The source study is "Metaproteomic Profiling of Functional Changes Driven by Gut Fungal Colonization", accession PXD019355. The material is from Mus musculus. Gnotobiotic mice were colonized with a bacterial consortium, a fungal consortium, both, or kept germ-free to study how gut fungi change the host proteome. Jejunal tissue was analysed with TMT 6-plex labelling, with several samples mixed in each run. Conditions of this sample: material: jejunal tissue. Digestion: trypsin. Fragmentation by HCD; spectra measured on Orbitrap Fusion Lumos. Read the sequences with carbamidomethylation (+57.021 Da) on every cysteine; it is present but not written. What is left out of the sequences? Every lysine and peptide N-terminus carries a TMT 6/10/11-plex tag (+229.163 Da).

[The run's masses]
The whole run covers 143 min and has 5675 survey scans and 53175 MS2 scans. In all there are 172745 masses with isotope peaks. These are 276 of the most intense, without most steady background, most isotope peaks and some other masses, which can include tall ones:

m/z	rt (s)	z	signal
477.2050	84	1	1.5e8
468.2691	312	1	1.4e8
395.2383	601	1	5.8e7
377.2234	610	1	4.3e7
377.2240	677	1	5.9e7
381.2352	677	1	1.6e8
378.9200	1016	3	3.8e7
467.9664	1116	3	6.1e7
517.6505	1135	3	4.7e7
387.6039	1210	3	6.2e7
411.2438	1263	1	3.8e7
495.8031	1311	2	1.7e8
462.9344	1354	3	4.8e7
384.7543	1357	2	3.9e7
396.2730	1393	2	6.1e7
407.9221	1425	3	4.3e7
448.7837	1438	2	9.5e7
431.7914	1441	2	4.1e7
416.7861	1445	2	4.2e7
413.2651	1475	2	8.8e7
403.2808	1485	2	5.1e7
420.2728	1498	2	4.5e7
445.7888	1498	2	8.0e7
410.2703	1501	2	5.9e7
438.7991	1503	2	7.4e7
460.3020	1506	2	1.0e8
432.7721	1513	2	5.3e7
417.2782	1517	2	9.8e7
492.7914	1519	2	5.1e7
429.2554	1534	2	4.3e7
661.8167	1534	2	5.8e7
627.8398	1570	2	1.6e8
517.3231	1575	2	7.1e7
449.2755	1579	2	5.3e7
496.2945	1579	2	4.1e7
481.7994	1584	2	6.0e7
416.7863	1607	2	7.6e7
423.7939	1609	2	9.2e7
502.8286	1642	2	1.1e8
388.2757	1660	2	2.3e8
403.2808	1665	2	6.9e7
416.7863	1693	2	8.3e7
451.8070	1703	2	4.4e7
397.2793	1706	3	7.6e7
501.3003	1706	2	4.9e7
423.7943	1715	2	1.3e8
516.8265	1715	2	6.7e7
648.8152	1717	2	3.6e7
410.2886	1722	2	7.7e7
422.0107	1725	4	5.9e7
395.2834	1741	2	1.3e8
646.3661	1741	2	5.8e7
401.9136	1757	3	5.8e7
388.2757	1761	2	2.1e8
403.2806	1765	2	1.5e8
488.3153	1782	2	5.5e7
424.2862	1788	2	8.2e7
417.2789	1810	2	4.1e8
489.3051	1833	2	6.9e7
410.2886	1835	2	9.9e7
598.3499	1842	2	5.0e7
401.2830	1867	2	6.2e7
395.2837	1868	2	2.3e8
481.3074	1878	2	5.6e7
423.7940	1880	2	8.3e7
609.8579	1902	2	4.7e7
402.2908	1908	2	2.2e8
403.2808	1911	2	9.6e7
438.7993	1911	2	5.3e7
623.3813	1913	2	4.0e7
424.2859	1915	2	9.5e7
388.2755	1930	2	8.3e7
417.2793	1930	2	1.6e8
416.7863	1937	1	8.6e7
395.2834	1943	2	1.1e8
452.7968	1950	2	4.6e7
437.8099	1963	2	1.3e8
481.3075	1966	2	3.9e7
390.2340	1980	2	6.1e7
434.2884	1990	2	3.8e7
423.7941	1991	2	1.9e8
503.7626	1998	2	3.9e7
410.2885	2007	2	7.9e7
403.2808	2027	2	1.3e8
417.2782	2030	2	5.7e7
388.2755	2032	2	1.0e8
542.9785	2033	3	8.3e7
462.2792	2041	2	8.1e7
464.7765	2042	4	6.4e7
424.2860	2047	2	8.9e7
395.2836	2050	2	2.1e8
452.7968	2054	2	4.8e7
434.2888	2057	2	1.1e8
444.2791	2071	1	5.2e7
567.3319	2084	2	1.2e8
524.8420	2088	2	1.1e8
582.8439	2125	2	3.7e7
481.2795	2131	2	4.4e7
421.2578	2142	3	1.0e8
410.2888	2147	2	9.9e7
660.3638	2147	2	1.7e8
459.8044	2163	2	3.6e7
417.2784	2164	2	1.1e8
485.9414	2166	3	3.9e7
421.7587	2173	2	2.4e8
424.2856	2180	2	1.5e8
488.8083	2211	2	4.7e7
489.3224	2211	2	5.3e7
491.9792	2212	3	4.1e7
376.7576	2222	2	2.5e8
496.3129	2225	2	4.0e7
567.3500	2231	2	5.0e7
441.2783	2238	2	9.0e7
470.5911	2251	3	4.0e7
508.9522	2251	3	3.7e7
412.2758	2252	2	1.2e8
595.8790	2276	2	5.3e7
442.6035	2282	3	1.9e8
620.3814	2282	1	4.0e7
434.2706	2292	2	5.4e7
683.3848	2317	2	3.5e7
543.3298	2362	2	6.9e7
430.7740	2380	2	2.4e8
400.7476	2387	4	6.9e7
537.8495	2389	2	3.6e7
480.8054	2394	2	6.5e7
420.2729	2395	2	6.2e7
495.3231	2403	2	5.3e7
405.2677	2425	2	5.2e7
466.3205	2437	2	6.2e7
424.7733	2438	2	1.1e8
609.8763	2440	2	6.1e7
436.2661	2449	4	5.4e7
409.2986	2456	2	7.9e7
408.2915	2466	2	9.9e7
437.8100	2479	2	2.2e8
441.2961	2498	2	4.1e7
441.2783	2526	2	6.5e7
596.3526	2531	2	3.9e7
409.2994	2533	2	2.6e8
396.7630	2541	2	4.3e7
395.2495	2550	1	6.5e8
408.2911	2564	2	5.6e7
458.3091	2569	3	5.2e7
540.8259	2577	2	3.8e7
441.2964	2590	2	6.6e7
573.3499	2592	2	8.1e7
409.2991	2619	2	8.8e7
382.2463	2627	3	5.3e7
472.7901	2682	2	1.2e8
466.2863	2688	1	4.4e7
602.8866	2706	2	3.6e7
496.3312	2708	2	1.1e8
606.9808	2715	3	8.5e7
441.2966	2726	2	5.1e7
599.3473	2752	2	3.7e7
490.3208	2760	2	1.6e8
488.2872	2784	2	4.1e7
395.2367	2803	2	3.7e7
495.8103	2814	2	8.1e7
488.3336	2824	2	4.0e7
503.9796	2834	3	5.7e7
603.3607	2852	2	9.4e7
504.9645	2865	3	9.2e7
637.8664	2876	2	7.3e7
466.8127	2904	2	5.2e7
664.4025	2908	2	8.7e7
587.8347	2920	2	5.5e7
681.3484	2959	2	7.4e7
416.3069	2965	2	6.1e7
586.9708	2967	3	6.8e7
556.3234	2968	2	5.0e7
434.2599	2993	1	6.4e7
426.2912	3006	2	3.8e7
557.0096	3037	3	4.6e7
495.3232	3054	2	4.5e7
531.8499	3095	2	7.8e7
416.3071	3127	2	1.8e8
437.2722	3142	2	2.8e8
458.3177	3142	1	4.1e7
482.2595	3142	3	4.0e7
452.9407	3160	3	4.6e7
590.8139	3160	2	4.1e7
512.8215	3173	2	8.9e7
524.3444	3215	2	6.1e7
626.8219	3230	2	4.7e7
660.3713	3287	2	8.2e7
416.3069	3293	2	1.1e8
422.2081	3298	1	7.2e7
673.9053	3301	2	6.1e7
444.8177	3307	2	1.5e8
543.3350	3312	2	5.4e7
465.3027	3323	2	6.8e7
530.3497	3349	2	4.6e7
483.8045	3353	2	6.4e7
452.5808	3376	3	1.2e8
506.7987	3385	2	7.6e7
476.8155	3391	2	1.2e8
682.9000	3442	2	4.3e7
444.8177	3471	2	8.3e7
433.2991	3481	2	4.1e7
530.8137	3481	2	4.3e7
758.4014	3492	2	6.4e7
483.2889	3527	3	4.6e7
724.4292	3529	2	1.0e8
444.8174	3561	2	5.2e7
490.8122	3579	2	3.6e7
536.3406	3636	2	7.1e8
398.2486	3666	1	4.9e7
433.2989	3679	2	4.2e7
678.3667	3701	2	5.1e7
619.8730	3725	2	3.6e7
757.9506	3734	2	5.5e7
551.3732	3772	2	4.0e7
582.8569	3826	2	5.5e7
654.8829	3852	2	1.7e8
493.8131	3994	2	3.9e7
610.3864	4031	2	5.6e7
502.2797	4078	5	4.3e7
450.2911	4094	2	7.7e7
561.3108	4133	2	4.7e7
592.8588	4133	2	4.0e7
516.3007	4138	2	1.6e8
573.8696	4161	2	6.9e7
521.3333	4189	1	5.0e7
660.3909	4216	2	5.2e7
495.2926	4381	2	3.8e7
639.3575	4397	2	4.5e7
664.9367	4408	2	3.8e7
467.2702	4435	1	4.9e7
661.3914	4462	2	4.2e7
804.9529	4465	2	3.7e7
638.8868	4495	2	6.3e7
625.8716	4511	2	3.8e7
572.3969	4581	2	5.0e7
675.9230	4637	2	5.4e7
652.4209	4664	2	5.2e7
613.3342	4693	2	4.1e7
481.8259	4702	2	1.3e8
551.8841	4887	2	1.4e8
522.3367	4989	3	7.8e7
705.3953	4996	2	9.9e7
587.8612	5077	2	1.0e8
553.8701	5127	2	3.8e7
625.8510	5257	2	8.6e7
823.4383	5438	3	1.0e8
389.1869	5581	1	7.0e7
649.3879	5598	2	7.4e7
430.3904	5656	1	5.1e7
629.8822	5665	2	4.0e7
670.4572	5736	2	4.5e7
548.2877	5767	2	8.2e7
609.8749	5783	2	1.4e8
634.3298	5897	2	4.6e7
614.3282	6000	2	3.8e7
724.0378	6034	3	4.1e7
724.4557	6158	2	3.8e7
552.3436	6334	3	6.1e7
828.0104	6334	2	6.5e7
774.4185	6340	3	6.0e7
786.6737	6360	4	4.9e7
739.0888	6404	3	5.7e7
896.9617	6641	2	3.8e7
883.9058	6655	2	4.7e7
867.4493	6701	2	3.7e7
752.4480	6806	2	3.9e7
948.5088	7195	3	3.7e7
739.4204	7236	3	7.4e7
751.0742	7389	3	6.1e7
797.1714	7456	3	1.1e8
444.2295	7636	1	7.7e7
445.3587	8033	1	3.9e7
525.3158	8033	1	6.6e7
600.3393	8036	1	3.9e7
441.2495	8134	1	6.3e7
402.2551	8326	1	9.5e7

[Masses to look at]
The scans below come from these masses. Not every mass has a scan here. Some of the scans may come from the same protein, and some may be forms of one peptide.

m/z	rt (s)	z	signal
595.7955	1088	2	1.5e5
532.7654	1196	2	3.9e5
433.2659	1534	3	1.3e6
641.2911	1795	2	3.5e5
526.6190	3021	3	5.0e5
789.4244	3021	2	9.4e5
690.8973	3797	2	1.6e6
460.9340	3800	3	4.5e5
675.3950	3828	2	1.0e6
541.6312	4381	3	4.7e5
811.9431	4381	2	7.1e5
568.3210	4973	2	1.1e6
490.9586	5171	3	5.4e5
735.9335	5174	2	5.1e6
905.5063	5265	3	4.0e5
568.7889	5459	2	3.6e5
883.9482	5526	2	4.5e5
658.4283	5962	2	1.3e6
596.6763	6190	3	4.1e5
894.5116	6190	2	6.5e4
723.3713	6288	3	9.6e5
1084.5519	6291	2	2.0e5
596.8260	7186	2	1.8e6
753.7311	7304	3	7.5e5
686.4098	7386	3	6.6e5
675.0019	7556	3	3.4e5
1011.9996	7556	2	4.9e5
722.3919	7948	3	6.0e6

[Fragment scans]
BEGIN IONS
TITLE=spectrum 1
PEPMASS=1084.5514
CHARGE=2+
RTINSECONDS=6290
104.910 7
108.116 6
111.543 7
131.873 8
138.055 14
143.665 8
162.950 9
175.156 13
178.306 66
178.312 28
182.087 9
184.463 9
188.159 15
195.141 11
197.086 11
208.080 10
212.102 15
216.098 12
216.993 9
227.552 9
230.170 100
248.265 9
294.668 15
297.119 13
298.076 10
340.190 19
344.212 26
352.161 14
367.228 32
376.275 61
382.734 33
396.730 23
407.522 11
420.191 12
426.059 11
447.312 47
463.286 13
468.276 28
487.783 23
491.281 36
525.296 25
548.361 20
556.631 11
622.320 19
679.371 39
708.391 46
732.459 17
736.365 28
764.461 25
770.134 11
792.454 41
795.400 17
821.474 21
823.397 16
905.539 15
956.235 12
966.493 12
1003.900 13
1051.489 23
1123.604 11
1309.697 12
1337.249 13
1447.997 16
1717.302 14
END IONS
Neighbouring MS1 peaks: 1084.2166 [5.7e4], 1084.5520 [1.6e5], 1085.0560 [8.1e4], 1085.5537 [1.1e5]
Top candidate: NFMNSPMAQADWVAK (high)
Source protein: Myosin-11 (Myh11, O08638)
Assignments:
230.170,tag ion
344.212,b1
376.275,y1
447.312,y2
463.286,a2
491.281,b2
622.320,b3
732.459,y4
736.365,b4
795.400,a5
823.397,b5
1051.489,b7

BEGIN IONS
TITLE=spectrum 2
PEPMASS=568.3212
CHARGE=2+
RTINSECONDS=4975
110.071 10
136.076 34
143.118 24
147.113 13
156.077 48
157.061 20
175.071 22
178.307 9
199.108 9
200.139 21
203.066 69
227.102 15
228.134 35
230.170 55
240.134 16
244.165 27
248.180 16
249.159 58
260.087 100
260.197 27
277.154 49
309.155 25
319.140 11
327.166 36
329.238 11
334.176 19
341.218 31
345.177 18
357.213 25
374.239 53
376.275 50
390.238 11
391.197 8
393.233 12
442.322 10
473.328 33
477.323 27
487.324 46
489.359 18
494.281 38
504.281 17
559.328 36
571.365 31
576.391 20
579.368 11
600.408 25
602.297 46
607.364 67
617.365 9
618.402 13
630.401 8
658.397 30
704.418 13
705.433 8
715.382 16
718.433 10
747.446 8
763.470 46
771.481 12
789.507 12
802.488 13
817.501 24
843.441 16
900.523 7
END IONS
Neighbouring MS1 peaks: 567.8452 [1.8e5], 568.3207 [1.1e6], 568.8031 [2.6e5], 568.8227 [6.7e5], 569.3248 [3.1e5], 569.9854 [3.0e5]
Top candidate: YTLPLYH (high)
Source protein: Aminopeptidase B (Rnpep, Q8VCT3)
Assignments:
110.071,imm. H
136.076,imm. Y
156.077,y1
230.170,tag ion
319.140,y2
393.233,b1
494.281,b2
579.368,a3
607.364,b3
704.418,b4
789.507,a5
817.501,b5

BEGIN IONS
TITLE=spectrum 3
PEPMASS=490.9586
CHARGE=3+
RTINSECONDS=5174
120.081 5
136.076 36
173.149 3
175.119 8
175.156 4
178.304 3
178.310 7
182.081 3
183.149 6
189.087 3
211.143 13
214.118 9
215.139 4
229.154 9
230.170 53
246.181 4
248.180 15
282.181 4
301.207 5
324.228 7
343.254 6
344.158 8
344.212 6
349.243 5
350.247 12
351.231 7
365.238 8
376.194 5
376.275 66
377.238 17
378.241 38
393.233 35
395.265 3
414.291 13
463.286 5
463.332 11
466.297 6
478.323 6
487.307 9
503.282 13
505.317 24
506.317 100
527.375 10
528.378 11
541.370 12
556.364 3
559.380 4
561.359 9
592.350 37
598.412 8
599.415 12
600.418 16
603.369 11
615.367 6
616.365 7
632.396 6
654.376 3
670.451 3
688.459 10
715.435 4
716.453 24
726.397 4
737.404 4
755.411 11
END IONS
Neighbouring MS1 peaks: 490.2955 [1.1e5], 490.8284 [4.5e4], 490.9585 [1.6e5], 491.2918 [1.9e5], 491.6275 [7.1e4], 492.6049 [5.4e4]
Top candidate: YLPIYSEK (high)
Source protein: Myosin-11 (Myh11, O08638)
Assignments:
136.076,imm. Y
183.149,int. LP-CO
211.143,int. LP
230.170,tag ion
324.228,int. LPI
365.238,a1
376.275,y1
393.233,b1
478.323,a2
487.307,y2-H2O
505.317,y2
506.317,b2
592.350,y3
603.369,b3
688.459,a4
716.453,b4
737.404,y4-H2O
755.411,y4

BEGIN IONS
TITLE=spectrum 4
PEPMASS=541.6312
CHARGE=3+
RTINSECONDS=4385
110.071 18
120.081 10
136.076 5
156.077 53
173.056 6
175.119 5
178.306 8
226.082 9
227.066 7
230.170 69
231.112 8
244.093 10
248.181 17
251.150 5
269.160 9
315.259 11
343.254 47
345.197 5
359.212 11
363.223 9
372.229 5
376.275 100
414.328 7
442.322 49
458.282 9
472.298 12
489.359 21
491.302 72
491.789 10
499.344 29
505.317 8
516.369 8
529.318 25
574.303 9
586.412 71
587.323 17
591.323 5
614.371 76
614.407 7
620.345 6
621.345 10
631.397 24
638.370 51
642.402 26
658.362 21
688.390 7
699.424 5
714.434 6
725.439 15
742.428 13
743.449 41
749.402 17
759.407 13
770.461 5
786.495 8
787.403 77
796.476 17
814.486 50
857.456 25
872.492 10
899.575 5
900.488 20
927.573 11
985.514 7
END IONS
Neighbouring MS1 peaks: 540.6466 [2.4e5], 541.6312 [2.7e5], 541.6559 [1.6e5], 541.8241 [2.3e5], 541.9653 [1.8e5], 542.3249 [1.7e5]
Top candidate: LVGDQDQFDK (high)
Source protein: Aminopeptidase B (Rnpep, Q8VCT3)
Assignments:
120.081,imm. F
230.170,tag ion
315.259,a1
343.254,b1
376.275,y1
414.328,a2
442.322,b2
491.302,y2
499.344,b3
614.371,b4
621.345,y3-NH3
638.370,y3
714.434,a5
742.428,b5
749.402,y4-NH3
857.456,b6
985.514,b7

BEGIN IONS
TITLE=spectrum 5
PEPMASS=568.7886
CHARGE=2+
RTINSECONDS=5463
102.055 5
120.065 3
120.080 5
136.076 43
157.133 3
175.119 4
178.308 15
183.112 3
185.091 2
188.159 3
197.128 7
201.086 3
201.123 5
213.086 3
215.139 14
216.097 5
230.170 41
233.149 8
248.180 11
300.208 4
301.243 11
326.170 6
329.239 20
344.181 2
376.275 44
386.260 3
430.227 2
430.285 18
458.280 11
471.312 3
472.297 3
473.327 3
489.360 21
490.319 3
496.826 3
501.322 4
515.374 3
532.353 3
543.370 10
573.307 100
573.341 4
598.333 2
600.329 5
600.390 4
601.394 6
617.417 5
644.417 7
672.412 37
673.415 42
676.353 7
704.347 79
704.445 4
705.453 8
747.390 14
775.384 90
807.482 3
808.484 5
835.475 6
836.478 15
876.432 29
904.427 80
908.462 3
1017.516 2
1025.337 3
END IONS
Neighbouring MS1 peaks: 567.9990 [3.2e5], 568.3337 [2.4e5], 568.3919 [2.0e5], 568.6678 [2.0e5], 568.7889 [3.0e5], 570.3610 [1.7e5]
Top candidate: VEDMAELT (high)
Source protein: Myosin-11 (Myh11, O08638) (or a close relative)
Assignments:
102.055,y1-H2O
120.065,y1
201.086,int. AE
215.139,y2-H2O
230.170,tag ion
233.149,y2
301.243,a1
329.239,b1
344.181,y3-H2O
430.285,a2
458.280,b2
573.307,b3
676.353,a4
704.347,b4
747.390,a5
775.384,b5
876.432,a6
904.427,b6
1017.516,b7

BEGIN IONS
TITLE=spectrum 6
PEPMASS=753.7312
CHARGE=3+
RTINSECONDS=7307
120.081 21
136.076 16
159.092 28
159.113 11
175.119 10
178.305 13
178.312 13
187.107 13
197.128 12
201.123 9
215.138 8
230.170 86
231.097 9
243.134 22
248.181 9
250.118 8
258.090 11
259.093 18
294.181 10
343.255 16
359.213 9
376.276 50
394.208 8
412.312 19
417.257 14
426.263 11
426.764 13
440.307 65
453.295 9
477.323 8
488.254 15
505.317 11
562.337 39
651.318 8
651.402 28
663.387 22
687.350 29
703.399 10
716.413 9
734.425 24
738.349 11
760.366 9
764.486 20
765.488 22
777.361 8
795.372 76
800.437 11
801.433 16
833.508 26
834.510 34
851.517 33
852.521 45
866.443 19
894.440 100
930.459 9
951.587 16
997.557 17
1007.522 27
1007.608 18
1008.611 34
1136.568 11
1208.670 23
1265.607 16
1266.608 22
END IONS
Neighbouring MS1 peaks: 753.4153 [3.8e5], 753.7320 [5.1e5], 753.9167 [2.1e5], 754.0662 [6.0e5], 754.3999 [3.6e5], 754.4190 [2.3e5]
Top candidate: EEYSGVIEEFLATGEK (high)
Source protein: Aminopeptidase B (Rnpep, Q8VCT3)
Assignments:
120.081,imm. F
136.076,imm. Y
230.170,tag ion
359.213,b1
376.276,y1
488.254,b2
505.317,y2
562.337,y3
651.318,b3
663.387,y4
716.413,y5-H2O
734.425,y5
738.349,b4
777.361,b5-H2O
795.372,b5
866.443,a6
894.440,b6
1007.522,b7
1136.568,b8
1265.607,b9
1266.608,b9 iso1

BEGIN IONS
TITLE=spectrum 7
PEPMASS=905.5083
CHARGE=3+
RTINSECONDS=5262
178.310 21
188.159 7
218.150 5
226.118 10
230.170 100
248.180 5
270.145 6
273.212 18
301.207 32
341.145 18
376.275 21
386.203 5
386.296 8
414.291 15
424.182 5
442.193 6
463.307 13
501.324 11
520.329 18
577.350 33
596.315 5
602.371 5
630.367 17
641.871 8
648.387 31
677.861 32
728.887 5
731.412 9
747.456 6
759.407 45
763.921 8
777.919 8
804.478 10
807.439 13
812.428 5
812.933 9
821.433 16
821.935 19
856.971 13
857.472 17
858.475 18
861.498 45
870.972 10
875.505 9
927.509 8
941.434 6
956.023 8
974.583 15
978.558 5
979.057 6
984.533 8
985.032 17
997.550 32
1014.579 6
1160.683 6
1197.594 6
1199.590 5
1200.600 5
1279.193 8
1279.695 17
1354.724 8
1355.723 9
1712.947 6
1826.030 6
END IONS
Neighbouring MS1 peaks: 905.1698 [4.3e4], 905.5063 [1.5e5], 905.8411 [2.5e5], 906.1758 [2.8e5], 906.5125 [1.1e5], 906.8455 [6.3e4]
Top candidate: ALSEEVRPQDTVSVIGGVAGGSK (high)
Source protein: Puromycin-sensitive aminopeptidase (Npepps, Q11011)
Assignments:
226.118,int. PQ
230.170,tag ion
273.212,a1
301.207,b1
341.145,int. PQD
376.275,y1
386.296,a2
414.291,b2
442.193,int. PQDT
463.307,y2
501.324,b3
520.329,y3
577.350,y4
602.371,a4
630.367,b4
648.387,y5
677.861,b10++
731.412,a5
747.456,y6
759.407,b5
777.919,b12++
804.478,y7
812.428,b13-H2O++
812.933,b13-H2O++ iso1
821.433,b13++
821.935,b13++ iso1
858.475,b6
861.498,y8
870.972,b14++
927.509,b15++
956.023,b16++
974.583,y9
978.558,y18++
979.057,y18++ iso1
984.533,b17++
985.032,b17++ iso1
997.550,b7-NH3
1014.579,b7
1160.683,y11
1354.724,b10
1355.723,b10 iso1

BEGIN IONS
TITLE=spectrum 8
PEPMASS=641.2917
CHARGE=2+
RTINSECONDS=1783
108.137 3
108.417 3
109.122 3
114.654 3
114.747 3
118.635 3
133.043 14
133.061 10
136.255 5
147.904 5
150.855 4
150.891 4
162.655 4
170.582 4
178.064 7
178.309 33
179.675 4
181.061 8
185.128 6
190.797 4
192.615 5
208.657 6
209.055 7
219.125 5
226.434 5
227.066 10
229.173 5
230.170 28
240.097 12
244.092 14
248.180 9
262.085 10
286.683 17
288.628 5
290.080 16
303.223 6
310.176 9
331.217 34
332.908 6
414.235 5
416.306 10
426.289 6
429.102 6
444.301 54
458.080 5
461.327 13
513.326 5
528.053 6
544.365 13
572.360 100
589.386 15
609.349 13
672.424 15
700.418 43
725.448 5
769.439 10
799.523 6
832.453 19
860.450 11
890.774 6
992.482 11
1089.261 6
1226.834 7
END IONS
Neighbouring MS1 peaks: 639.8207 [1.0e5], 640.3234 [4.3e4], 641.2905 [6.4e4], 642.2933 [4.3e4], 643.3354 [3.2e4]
Top candidate: TIQQCCEN (high)
Source protein: Puromycin-sensitive aminopeptidase (Npepps, Q11011)
Assignments:
133.043,imm. C(cam)
133.061,y1
230.170,tag ion
244.092,y2-H2O
262.085,int. CE-CO
290.080,int. CE
303.223,a1
331.217,b1
416.306,a2
426.289,b2-H2O
444.301,b2
544.365,a3
572.360,b3
672.424,a4
700.418,b4
832.453,a5
860.450,b5

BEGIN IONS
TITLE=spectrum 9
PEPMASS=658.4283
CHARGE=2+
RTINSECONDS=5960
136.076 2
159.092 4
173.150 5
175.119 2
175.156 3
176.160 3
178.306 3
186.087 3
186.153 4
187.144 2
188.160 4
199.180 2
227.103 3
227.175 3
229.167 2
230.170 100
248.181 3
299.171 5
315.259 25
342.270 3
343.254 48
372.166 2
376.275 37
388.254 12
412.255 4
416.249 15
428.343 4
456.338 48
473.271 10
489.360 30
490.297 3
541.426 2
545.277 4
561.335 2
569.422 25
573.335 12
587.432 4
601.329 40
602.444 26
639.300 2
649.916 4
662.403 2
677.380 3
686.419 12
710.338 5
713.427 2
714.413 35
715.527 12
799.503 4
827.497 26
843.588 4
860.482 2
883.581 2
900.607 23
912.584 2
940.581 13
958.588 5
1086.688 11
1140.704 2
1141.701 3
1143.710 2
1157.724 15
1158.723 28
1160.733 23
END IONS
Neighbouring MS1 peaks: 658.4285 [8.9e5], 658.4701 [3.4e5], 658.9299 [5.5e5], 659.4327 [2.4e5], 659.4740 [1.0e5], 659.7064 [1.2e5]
Top candidate: WGQIILK (high)
Source protein: Aminopeptidase B (Rnpep, Q8VCT3)
Assignments:
159.092,imm. W
186.087,int. GQ
199.180,int. II-CO
227.175,int. II
230.170,tag ion
299.171,int. GQI
376.275,y1
388.254,a1
412.255,int. GQII
416.249,b1
473.271,b2
489.360,y2
573.335,a3
601.329,b3
602.444,y3
649.916,precursor-NH3++
686.419,a4
714.413,b4
715.527,y4
799.503,a5
827.497,b5
843.588,y5
883.581,y6-NH3
900.607,y6
912.584,a6
940.581,b6

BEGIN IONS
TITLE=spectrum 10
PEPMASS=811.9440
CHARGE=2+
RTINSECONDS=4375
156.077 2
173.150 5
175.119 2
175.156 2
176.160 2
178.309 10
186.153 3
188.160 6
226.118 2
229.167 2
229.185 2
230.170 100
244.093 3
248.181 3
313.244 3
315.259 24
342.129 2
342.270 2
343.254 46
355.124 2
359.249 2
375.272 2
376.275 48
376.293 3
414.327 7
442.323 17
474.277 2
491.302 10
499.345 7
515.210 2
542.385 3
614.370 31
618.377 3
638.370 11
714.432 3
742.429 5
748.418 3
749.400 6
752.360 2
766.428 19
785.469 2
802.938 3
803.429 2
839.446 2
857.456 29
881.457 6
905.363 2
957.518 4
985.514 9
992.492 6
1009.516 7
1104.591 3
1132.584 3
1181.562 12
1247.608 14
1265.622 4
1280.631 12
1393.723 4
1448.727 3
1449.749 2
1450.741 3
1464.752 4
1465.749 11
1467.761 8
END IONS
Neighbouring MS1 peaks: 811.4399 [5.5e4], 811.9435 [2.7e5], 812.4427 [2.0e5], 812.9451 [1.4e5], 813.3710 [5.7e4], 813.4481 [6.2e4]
Same neutral mass as scan 4, at another charge and at about the same time. Recurring here: that scan's b3, b4, b5, b6, b7, y1, y2 and y3.
Top candidate: LVGDQDQFDK (high)
Source protein: Aminopeptidase B (Rnpep, Q8VCT3)
Assignments:
230.170,tag ion
244.093,int. DQ
315.259,a1
343.254,b1
359.249,y1-NH3
376.275,y1
414.327,a2
442.323,b2
474.277,y2-NH3
491.302,y2
499.345,b3
614.370,b4
638.370,y3
714.432,a5
742.429,b5
748.418,y4-H2O
749.400,y4-NH3
766.428,y4
802.938,precursor-H2O++
803.429,precursor-NH3++
839.446,b6-H2O
857.456,b6
881.457,y5
957.518,a7
985.514,b7
992.492,y6-NH3
1009.516,y6
1104.591,a8
1132.584,b8
1181.562,y8
1247.608,b9
1280.631,y9

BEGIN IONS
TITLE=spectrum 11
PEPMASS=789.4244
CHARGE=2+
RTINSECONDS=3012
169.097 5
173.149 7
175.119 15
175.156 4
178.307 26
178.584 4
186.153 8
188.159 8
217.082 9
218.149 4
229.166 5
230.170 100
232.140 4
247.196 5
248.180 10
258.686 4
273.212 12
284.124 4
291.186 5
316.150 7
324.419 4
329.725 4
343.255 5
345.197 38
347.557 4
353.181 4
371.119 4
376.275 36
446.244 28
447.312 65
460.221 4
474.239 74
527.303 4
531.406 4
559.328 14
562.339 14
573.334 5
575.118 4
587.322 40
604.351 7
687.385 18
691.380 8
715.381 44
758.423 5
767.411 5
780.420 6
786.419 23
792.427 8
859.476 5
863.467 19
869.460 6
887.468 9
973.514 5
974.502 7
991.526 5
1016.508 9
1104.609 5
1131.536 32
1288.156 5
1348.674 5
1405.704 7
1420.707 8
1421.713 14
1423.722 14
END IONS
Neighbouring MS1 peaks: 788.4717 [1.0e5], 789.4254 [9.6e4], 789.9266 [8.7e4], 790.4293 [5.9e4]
Top candidate: DELQATEDAK (high)
Source protein: a variant or close relative of Myosin-11 (Myh11, O08638)
Assignments:
230.170,tag ion
345.197,b1
376.275,y1
446.244,a2
447.312,y2
474.239,b2
559.328,a3
562.339,y3
587.322,b3
687.385,a4
691.380,y4
715.381,b4
758.423,a5
780.420,precursor-H2O++
786.419,b5
792.427,y5
859.476,a6
863.467,y6
869.460,b6-H2O
887.468,b6
973.514,y7-H2O
974.502,y7-NH3
991.526,y7
1016.508,b7
1104.609,y8
1131.536,b8

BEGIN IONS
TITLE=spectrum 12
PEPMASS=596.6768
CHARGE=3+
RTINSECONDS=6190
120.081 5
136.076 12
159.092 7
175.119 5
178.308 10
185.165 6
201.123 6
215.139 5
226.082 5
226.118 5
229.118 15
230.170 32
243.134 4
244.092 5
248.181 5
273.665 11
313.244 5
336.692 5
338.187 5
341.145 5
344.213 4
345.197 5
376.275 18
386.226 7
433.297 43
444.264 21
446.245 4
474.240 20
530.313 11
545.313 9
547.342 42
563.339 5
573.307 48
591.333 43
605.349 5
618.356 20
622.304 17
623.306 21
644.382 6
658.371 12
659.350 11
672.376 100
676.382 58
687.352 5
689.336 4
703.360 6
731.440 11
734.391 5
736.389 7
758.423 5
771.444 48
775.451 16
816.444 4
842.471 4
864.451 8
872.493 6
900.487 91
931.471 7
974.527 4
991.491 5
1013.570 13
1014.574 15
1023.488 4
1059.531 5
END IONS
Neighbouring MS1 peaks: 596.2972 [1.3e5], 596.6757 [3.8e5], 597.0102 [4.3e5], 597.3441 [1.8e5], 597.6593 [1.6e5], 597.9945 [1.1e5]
Top candidate: DEVVVELVENGK (high)
Source protein: Myosin-11 (Myh11, O08638)
Assignments:
201.123,int. EV-CO
215.139,int. EL-CO
226.082,int. EN-H2O
229.118,int. EV
230.170,tag ion
243.134,int. EL
244.092,int. EN
345.197,b1
376.275,y1
433.297,y2
446.245,a2
474.240,b2
530.313,y3-NH3
545.313,a3
547.342,y3
573.307,b3
644.382,a4
658.371,y4-H2O
659.350,y4-NH3
672.376,b4
676.382,y4
758.423,y5-NH3
771.444,b5
775.451,y5
872.493,a6
900.487,b6
1013.570,b7
1014.574,b7 iso1

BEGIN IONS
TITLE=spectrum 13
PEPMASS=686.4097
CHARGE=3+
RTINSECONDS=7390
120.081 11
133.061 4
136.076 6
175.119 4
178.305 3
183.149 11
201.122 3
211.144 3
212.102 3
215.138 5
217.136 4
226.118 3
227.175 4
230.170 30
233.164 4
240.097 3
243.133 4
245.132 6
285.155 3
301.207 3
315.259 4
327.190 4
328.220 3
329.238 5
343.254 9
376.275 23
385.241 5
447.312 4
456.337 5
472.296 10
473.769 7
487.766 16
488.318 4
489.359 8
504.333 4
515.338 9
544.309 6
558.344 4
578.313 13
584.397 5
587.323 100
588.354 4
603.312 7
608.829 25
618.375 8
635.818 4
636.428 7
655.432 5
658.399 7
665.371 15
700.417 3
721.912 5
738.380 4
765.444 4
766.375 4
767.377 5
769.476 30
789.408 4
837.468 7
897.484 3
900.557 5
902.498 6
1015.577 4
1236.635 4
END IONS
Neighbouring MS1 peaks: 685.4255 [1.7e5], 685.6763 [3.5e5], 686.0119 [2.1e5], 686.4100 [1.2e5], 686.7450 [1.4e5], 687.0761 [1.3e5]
Top candidate: LLQANPILEAFGNAK (fairly high)
Source protein: Myosin-11 (Myh11, O08638) (or a close relative)
Assignments:
120.081,imm. F
230.170,tag ion
315.259,a1
343.254,b1
376.275,y1
447.312,y2
456.337,b2
584.397,b3
618.375,y4
655.432,b4
765.444,y5
769.476,b5

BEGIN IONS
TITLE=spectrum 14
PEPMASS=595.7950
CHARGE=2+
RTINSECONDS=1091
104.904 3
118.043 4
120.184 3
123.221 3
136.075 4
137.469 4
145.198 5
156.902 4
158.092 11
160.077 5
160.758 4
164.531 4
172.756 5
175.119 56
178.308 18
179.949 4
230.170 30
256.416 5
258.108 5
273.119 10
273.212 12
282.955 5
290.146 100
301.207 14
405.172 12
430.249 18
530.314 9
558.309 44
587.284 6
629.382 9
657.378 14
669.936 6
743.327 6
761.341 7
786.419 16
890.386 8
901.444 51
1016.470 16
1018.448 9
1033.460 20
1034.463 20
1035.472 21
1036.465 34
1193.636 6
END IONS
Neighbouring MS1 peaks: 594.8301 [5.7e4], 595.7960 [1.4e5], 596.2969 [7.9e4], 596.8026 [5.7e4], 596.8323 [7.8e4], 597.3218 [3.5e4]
Top candidate: AEQVEDDR (high)
Source protein: Puromycin-sensitive aminopeptidase (Npepps, Q11011)
Assignments:
158.092,y1-NH3
175.119,y1
230.170,tag ion
258.108,int. EQ
273.119,y2-NH3
273.212,a1
290.146,y2
301.207,b1
405.172,y3
430.249,b2
530.314,a3
558.309,b3
587.284,precursor-NH3++
629.382,a4
657.378,b4
743.327,y6-H2O
761.341,y6
786.419,b5
890.386,y7
901.444,b6
1016.470,b7

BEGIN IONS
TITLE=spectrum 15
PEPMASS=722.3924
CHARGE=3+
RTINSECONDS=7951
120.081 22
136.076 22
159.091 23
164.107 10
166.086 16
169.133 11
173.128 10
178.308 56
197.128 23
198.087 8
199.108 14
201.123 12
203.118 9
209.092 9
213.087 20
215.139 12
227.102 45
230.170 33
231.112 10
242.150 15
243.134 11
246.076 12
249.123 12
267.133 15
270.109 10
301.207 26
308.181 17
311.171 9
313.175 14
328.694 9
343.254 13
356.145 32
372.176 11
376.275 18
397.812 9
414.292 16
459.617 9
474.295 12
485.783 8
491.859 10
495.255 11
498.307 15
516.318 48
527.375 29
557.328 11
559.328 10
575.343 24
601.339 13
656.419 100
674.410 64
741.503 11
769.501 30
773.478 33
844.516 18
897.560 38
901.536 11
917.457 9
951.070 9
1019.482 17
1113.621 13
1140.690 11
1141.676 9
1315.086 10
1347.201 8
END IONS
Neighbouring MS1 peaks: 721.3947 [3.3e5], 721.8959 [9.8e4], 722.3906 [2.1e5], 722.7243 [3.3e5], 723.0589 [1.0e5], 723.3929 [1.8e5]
Top candidate: no peptide assigned

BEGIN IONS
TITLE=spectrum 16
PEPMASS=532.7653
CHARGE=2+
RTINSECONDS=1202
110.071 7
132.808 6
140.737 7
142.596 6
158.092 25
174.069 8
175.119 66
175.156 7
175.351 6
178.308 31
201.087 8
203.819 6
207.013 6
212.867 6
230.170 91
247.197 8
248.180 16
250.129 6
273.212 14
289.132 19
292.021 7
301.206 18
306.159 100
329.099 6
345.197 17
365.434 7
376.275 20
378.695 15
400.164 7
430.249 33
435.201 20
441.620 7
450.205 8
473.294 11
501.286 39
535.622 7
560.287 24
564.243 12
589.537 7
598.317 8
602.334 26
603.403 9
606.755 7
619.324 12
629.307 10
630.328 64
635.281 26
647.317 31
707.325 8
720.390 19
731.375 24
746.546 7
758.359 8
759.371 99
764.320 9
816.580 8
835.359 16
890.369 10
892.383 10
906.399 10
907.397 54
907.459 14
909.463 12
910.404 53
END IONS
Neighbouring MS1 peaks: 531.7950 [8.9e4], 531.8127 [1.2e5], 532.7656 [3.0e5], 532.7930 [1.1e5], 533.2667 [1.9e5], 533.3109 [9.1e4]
Top candidate: AEAEEMR (high)
Source protein: a variant or close relative of Myosin-11 (Myh11, O08638)
Assignments:
158.092,y1-NH3
175.119,y1
201.087,int. EA
230.170,tag ion
273.212,a1
289.132,y2-NH3
301.206,b1
306.159,y2
430.249,b2
435.201,y3
473.294,a3
501.286,b3
564.243,y4
602.334,a4
630.328,b4
635.281,y5
731.375,a5
759.371,b5
764.320,y6

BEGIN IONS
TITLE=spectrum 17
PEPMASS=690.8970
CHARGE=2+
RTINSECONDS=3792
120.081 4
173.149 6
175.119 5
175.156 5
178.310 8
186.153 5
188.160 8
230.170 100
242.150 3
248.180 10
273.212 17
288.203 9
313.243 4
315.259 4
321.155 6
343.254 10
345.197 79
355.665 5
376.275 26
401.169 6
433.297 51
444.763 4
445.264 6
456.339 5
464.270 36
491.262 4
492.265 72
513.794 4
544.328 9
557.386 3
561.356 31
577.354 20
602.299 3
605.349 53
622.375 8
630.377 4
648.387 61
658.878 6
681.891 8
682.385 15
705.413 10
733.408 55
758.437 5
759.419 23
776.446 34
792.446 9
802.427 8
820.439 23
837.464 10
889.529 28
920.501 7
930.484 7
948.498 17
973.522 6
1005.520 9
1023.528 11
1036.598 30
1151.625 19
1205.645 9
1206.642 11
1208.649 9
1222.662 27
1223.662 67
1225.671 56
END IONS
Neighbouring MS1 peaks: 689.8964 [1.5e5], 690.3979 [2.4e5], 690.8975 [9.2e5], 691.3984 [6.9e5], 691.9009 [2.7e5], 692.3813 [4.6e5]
Top candidate: DFLQSQGK (high)
Source protein: Aminopeptidase B (Rnpep, Q8VCT3)
Assignments:
120.081,imm. F
230.170,tag ion
242.150,int. LQ
345.197,b1
376.275,y1
433.297,y2
445.264,y6++
464.270,a2
492.265,b2
544.328,y3-NH3
561.356,y3
577.354,a3
605.349,b3
630.377,y4-H2O
648.387,y4
681.891,precursor-H2O++
682.385,precursor-NH3++
705.413,a4
733.408,b4
758.437,y5-H2O
759.419,y5-NH3
776.446,y5
792.446,a5
802.427,b5-H2O
820.439,b5
889.529,y6
920.501,a6
930.484,b6-H2O
948.498,b6
1005.520,b7
1036.598,y7

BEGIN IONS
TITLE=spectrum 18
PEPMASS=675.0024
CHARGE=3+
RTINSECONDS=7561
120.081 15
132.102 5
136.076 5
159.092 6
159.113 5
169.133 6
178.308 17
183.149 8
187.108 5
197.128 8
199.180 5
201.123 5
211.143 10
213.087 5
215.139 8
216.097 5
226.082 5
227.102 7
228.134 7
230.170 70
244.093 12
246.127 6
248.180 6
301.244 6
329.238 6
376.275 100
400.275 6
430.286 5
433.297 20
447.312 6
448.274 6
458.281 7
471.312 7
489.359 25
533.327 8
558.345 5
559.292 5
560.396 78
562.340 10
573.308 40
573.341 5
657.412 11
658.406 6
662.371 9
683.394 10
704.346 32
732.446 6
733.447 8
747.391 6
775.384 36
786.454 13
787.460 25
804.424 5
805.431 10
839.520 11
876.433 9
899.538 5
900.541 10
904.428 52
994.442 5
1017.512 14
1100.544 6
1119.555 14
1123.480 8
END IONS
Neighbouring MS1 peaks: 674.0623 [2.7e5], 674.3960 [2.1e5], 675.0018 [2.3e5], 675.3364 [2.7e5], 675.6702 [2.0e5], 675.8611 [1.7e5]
Compared with scan 5, this peptide measures about 886.42 Da heavier. The peaks in common include scan 5's b1, b2, b3, b4, b5, b6 and b7.
Top candidate: VEDMAELTCLNEASVL (high)
Source protein: Myosin-11 (Myh11, O08638) (or a close relative)
Assignments:
132.102,y1
230.170,tag ion
301.244,a1
329.238,b1
430.286,a2
458.281,b2
573.308,b3
704.346,b4
747.391,a5
775.384,b5
876.433,a6
904.428,b6
1017.512,b7
1100.544,b8-H2O

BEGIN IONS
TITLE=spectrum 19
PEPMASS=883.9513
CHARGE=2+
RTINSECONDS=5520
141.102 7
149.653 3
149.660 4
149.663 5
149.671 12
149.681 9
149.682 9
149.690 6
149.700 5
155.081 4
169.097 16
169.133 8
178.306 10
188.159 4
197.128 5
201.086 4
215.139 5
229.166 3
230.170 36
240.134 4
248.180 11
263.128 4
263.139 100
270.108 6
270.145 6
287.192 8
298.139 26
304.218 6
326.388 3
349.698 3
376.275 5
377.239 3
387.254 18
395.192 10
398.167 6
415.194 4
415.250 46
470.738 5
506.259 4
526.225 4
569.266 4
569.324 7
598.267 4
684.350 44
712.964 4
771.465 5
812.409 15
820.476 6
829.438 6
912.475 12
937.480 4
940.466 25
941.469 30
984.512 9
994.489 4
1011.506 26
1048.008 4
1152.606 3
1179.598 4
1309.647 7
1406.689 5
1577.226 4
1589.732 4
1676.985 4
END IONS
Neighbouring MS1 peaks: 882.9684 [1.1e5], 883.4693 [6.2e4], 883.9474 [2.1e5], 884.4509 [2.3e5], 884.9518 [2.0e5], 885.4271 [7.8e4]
Top candidate: GQPGDQQAPAEPVPF (high)
Source protein: Aminopeptidase B (Rnpep, Q8VCT3)
Assignments:
141.102,int. AP-CO
155.081,int. PG
169.097,int. AP
169.133,int. PV-CO
197.128,int. PV
201.086,int. AE
230.170,tag ion
240.134,int. APA
263.139,y2
270.108,int. PGD
287.192,b1
298.139,int. PAE
387.254,a2
395.192,int. PAEP
398.167,int. QPGD
415.250,b2
526.225,int. PGDQQ
569.324,b4
684.350,b5
812.409,b6
912.475,a7
937.480,y9-H2O
940.466,b7
1011.506,b8
1179.598,b10

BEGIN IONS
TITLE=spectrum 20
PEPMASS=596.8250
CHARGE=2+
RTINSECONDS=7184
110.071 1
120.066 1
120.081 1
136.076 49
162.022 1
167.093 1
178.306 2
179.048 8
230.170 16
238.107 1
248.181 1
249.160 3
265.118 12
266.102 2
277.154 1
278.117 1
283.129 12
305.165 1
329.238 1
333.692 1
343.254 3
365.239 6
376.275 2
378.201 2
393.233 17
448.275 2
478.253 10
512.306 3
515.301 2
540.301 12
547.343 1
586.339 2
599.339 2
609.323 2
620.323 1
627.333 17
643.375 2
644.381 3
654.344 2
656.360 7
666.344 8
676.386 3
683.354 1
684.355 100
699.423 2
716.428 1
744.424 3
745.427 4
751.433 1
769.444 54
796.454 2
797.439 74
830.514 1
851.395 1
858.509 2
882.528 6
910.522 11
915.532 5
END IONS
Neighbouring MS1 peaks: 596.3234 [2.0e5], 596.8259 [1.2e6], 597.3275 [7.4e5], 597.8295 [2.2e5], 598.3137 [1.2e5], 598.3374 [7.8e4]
Top candidate: YFSGLIYT (high)
Source protein: Myosin-11 (Myh11, O08638)
Assignments:
120.066,y1
120.081,imm. F
136.076,imm. Y
230.170,tag ion
249.160,int. IY-CO
265.118,y2-H2O
277.154,int. IY
283.129,y2
365.239,a1
378.201,y3-H2O
393.233,b1
512.306,a2
540.301,b2
599.339,a3
609.323,b3-H2O
627.333,b3
656.360,a4
666.344,b4-H2O
684.355,b4
769.444,a5
797.439,b5
882.528,a6
910.522,b6

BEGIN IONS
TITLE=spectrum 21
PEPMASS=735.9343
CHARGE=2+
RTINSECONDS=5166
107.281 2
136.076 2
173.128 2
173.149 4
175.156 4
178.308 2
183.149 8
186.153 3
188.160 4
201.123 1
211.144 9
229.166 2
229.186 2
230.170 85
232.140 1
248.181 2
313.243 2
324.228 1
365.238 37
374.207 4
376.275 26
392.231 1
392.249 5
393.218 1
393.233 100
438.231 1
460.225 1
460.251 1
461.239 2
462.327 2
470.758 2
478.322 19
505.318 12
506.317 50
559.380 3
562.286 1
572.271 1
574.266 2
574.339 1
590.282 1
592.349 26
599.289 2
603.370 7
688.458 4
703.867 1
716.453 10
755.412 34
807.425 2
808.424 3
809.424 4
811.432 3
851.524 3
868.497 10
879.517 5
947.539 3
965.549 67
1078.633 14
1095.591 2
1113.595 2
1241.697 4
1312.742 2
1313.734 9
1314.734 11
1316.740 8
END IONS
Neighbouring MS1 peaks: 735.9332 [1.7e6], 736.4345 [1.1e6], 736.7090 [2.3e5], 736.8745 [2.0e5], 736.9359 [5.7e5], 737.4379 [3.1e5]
The same neutral mass as scan 3, in a different charge state and at about the same time. The peaks in common include scan 3's b1, b2, b3, b4, y1, y2, y3 and y4.
Top candidate: YLPIYSEK (high)
Source protein: Myosin-11 (Myh11, O08638)
Assignments:
136.076,imm. Y
183.149,int. LP-CO
211.144,int. LP
230.170,tag ion
324.228,int. LPI
365.238,a1
374.207,int. PIY
376.275,y1
393.233,b1
461.239,int. PIYS
478.322,a2
505.318,y2
506.317,b2
574.339,y3-H2O
590.282,int. PIYSE
592.349,y3
603.370,b3
688.458,a4
716.453,b4
755.412,y4
851.524,a5
868.497,y5
879.517,b5
947.539,y6-H2O
965.549,y6
1078.633,y7
1095.591,b7

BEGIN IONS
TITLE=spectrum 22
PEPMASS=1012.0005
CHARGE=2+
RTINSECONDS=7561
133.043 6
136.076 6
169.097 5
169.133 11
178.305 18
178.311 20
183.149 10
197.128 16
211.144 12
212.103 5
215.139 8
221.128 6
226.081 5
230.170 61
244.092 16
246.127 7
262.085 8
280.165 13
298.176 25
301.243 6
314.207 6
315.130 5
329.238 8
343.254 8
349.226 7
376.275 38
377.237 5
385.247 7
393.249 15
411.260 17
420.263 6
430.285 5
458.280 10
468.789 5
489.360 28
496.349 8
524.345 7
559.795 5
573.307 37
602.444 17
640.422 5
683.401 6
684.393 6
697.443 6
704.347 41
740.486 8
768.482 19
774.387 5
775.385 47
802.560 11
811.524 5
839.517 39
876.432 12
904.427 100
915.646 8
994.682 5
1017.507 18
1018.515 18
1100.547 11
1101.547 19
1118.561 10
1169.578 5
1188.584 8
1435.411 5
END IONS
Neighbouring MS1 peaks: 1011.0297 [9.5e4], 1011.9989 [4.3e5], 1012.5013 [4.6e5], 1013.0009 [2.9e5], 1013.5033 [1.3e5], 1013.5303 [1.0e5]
The same neutral mass as scan 18, in a different charge state and at about the same time. Recurring here: that scan's b1, b2, b3, b4, b5, b6 and b7.
Top candidate: VEDMAELTCLNEASVL (high)
Source protein: Myosin-11 (Myh11, O08638) (or a close relative)
Assignments:
133.043,imm. C(cam)
230.170,tag ion
301.243,a1
315.130,int. NEA
329.238,b1
430.285,a2
458.280,b2
573.307,b3
704.347,b4
775.385,b5
876.432,a6
904.427,b6
1017.507,b7
1018.515,b7 iso1
1100.547,b8-H2O
1118.561,b8

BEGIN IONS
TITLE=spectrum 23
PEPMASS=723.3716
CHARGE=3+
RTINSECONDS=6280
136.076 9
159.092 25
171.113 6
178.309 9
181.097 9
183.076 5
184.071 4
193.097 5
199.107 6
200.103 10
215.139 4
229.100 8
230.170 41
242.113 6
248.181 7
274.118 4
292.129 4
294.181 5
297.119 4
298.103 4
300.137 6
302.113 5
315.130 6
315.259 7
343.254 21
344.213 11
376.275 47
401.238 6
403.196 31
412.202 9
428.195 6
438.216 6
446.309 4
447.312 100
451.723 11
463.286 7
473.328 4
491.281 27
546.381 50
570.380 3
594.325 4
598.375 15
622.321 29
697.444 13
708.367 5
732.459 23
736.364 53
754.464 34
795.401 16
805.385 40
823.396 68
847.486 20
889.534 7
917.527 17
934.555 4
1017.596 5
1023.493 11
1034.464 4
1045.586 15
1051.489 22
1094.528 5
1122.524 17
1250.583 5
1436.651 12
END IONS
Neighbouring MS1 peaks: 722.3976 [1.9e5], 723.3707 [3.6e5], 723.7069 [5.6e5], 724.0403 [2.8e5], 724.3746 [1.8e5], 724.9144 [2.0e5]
The same neutral mass as scan 1, in a different charge state and at about the same time. Shared peaks include scan 1's b2, b3, b4, b5, b7, y1, y2 and y4.
Top candidate: NFMNSPMAQADWVAK (high)
Source protein: Myosin-11 (Myh11, O08638)
Assignments:
159.092,imm. W
171.113,int. VA
200.103,int. AQ
229.100,int. PM
230.170,tag ion
274.118,int. DW-CO
300.137,int. PMA
302.113,int. DW
315.130,int. QAD
344.213,b1
376.275,y1
428.195,int. PMAQ
447.312,y2
463.286,a2
491.281,b2
546.381,y3
594.325,a3
622.321,b3
708.367,y11-NH3++
732.459,y4
736.364,b4
795.401,a5
805.385,b5-H2O
823.396,b5
847.486,y5
1023.493,a7
1034.464,b7-NH3
1051.489,b7
1094.528,a8
1122.524,b8
1250.583,b9
1436.651,b11

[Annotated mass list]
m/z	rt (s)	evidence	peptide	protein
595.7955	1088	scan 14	AEQVEDDR	Npepps
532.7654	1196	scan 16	AEAEEMR	a variant or close relative of Myh11
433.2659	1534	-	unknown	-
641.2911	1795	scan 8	TIQQCCEN	Npepps
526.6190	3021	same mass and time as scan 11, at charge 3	DELQATEDAK	a variant or close relative of Myh11
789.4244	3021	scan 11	DELQATEDAK	a variant or close relative of Myh11
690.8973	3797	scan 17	DFLQSQGK	Rnpep
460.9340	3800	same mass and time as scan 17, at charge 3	DFLQSQGK	Rnpep
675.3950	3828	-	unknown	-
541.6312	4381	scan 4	LVGDQDQFDK	Rnpep
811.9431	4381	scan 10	LVGDQDQFDK	Rnpep
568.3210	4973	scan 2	YTLPLYH	Rnpep
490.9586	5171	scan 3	YLPIYSEK	Myh11
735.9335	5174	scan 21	YLPIYSEK	Myh11
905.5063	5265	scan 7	ALSEEVRPQDTVSVIGGVAGGSK	Npepps
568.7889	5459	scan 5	VEDMAELT	Myh11 (or a close relative)
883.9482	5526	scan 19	GQPGDQQAPAEPVPF	Rnpep
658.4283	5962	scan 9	WGQIILK	Rnpep
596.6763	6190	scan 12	DEVVVELVENGK	Myh11
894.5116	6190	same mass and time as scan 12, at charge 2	DEVVVELVENGK	Myh11
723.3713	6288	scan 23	NFMNSPMAQADWVAK	Myh11
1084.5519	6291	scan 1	NFMNSPMAQADWVAK	Myh11
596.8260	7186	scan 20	YFSGLIYT	Myh11
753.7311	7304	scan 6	EEYSGVIEEFLATGEK	Rnpep
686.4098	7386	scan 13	LLQANPILEAFGNAK	Myh11 (or a close relative)
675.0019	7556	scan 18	VEDMAELTCLNEASVL	Myh11 (or a close relative)
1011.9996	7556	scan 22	VEDMAELTCLNEASVL	Myh11 (or a close relative)
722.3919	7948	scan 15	unknown	-

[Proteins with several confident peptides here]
- Scans 1, 3, 5, 11, 12, 13, 16, 18, 20, 21, 22 and 23: 9 peptides of Myosin-11 (Myh11, O08638) or of its close relatives.
- Scans 2, 4, 6, 9, 10, 17 and 19: 6 peptides of Aminopeptidase B (Rnpep, Q8VCT3). These scans cover residues 96-110, 261-276, 427-436, 575-581, 593-600 and 603-609 of its 650 residues.
- Scans 7, 8 and 14: 3 peptides of Puromycin-sensitive aminopeptidase (Npepps, Q11011). These scans cover residues 511-518, 800-822 and 884-891 of its 920 residues.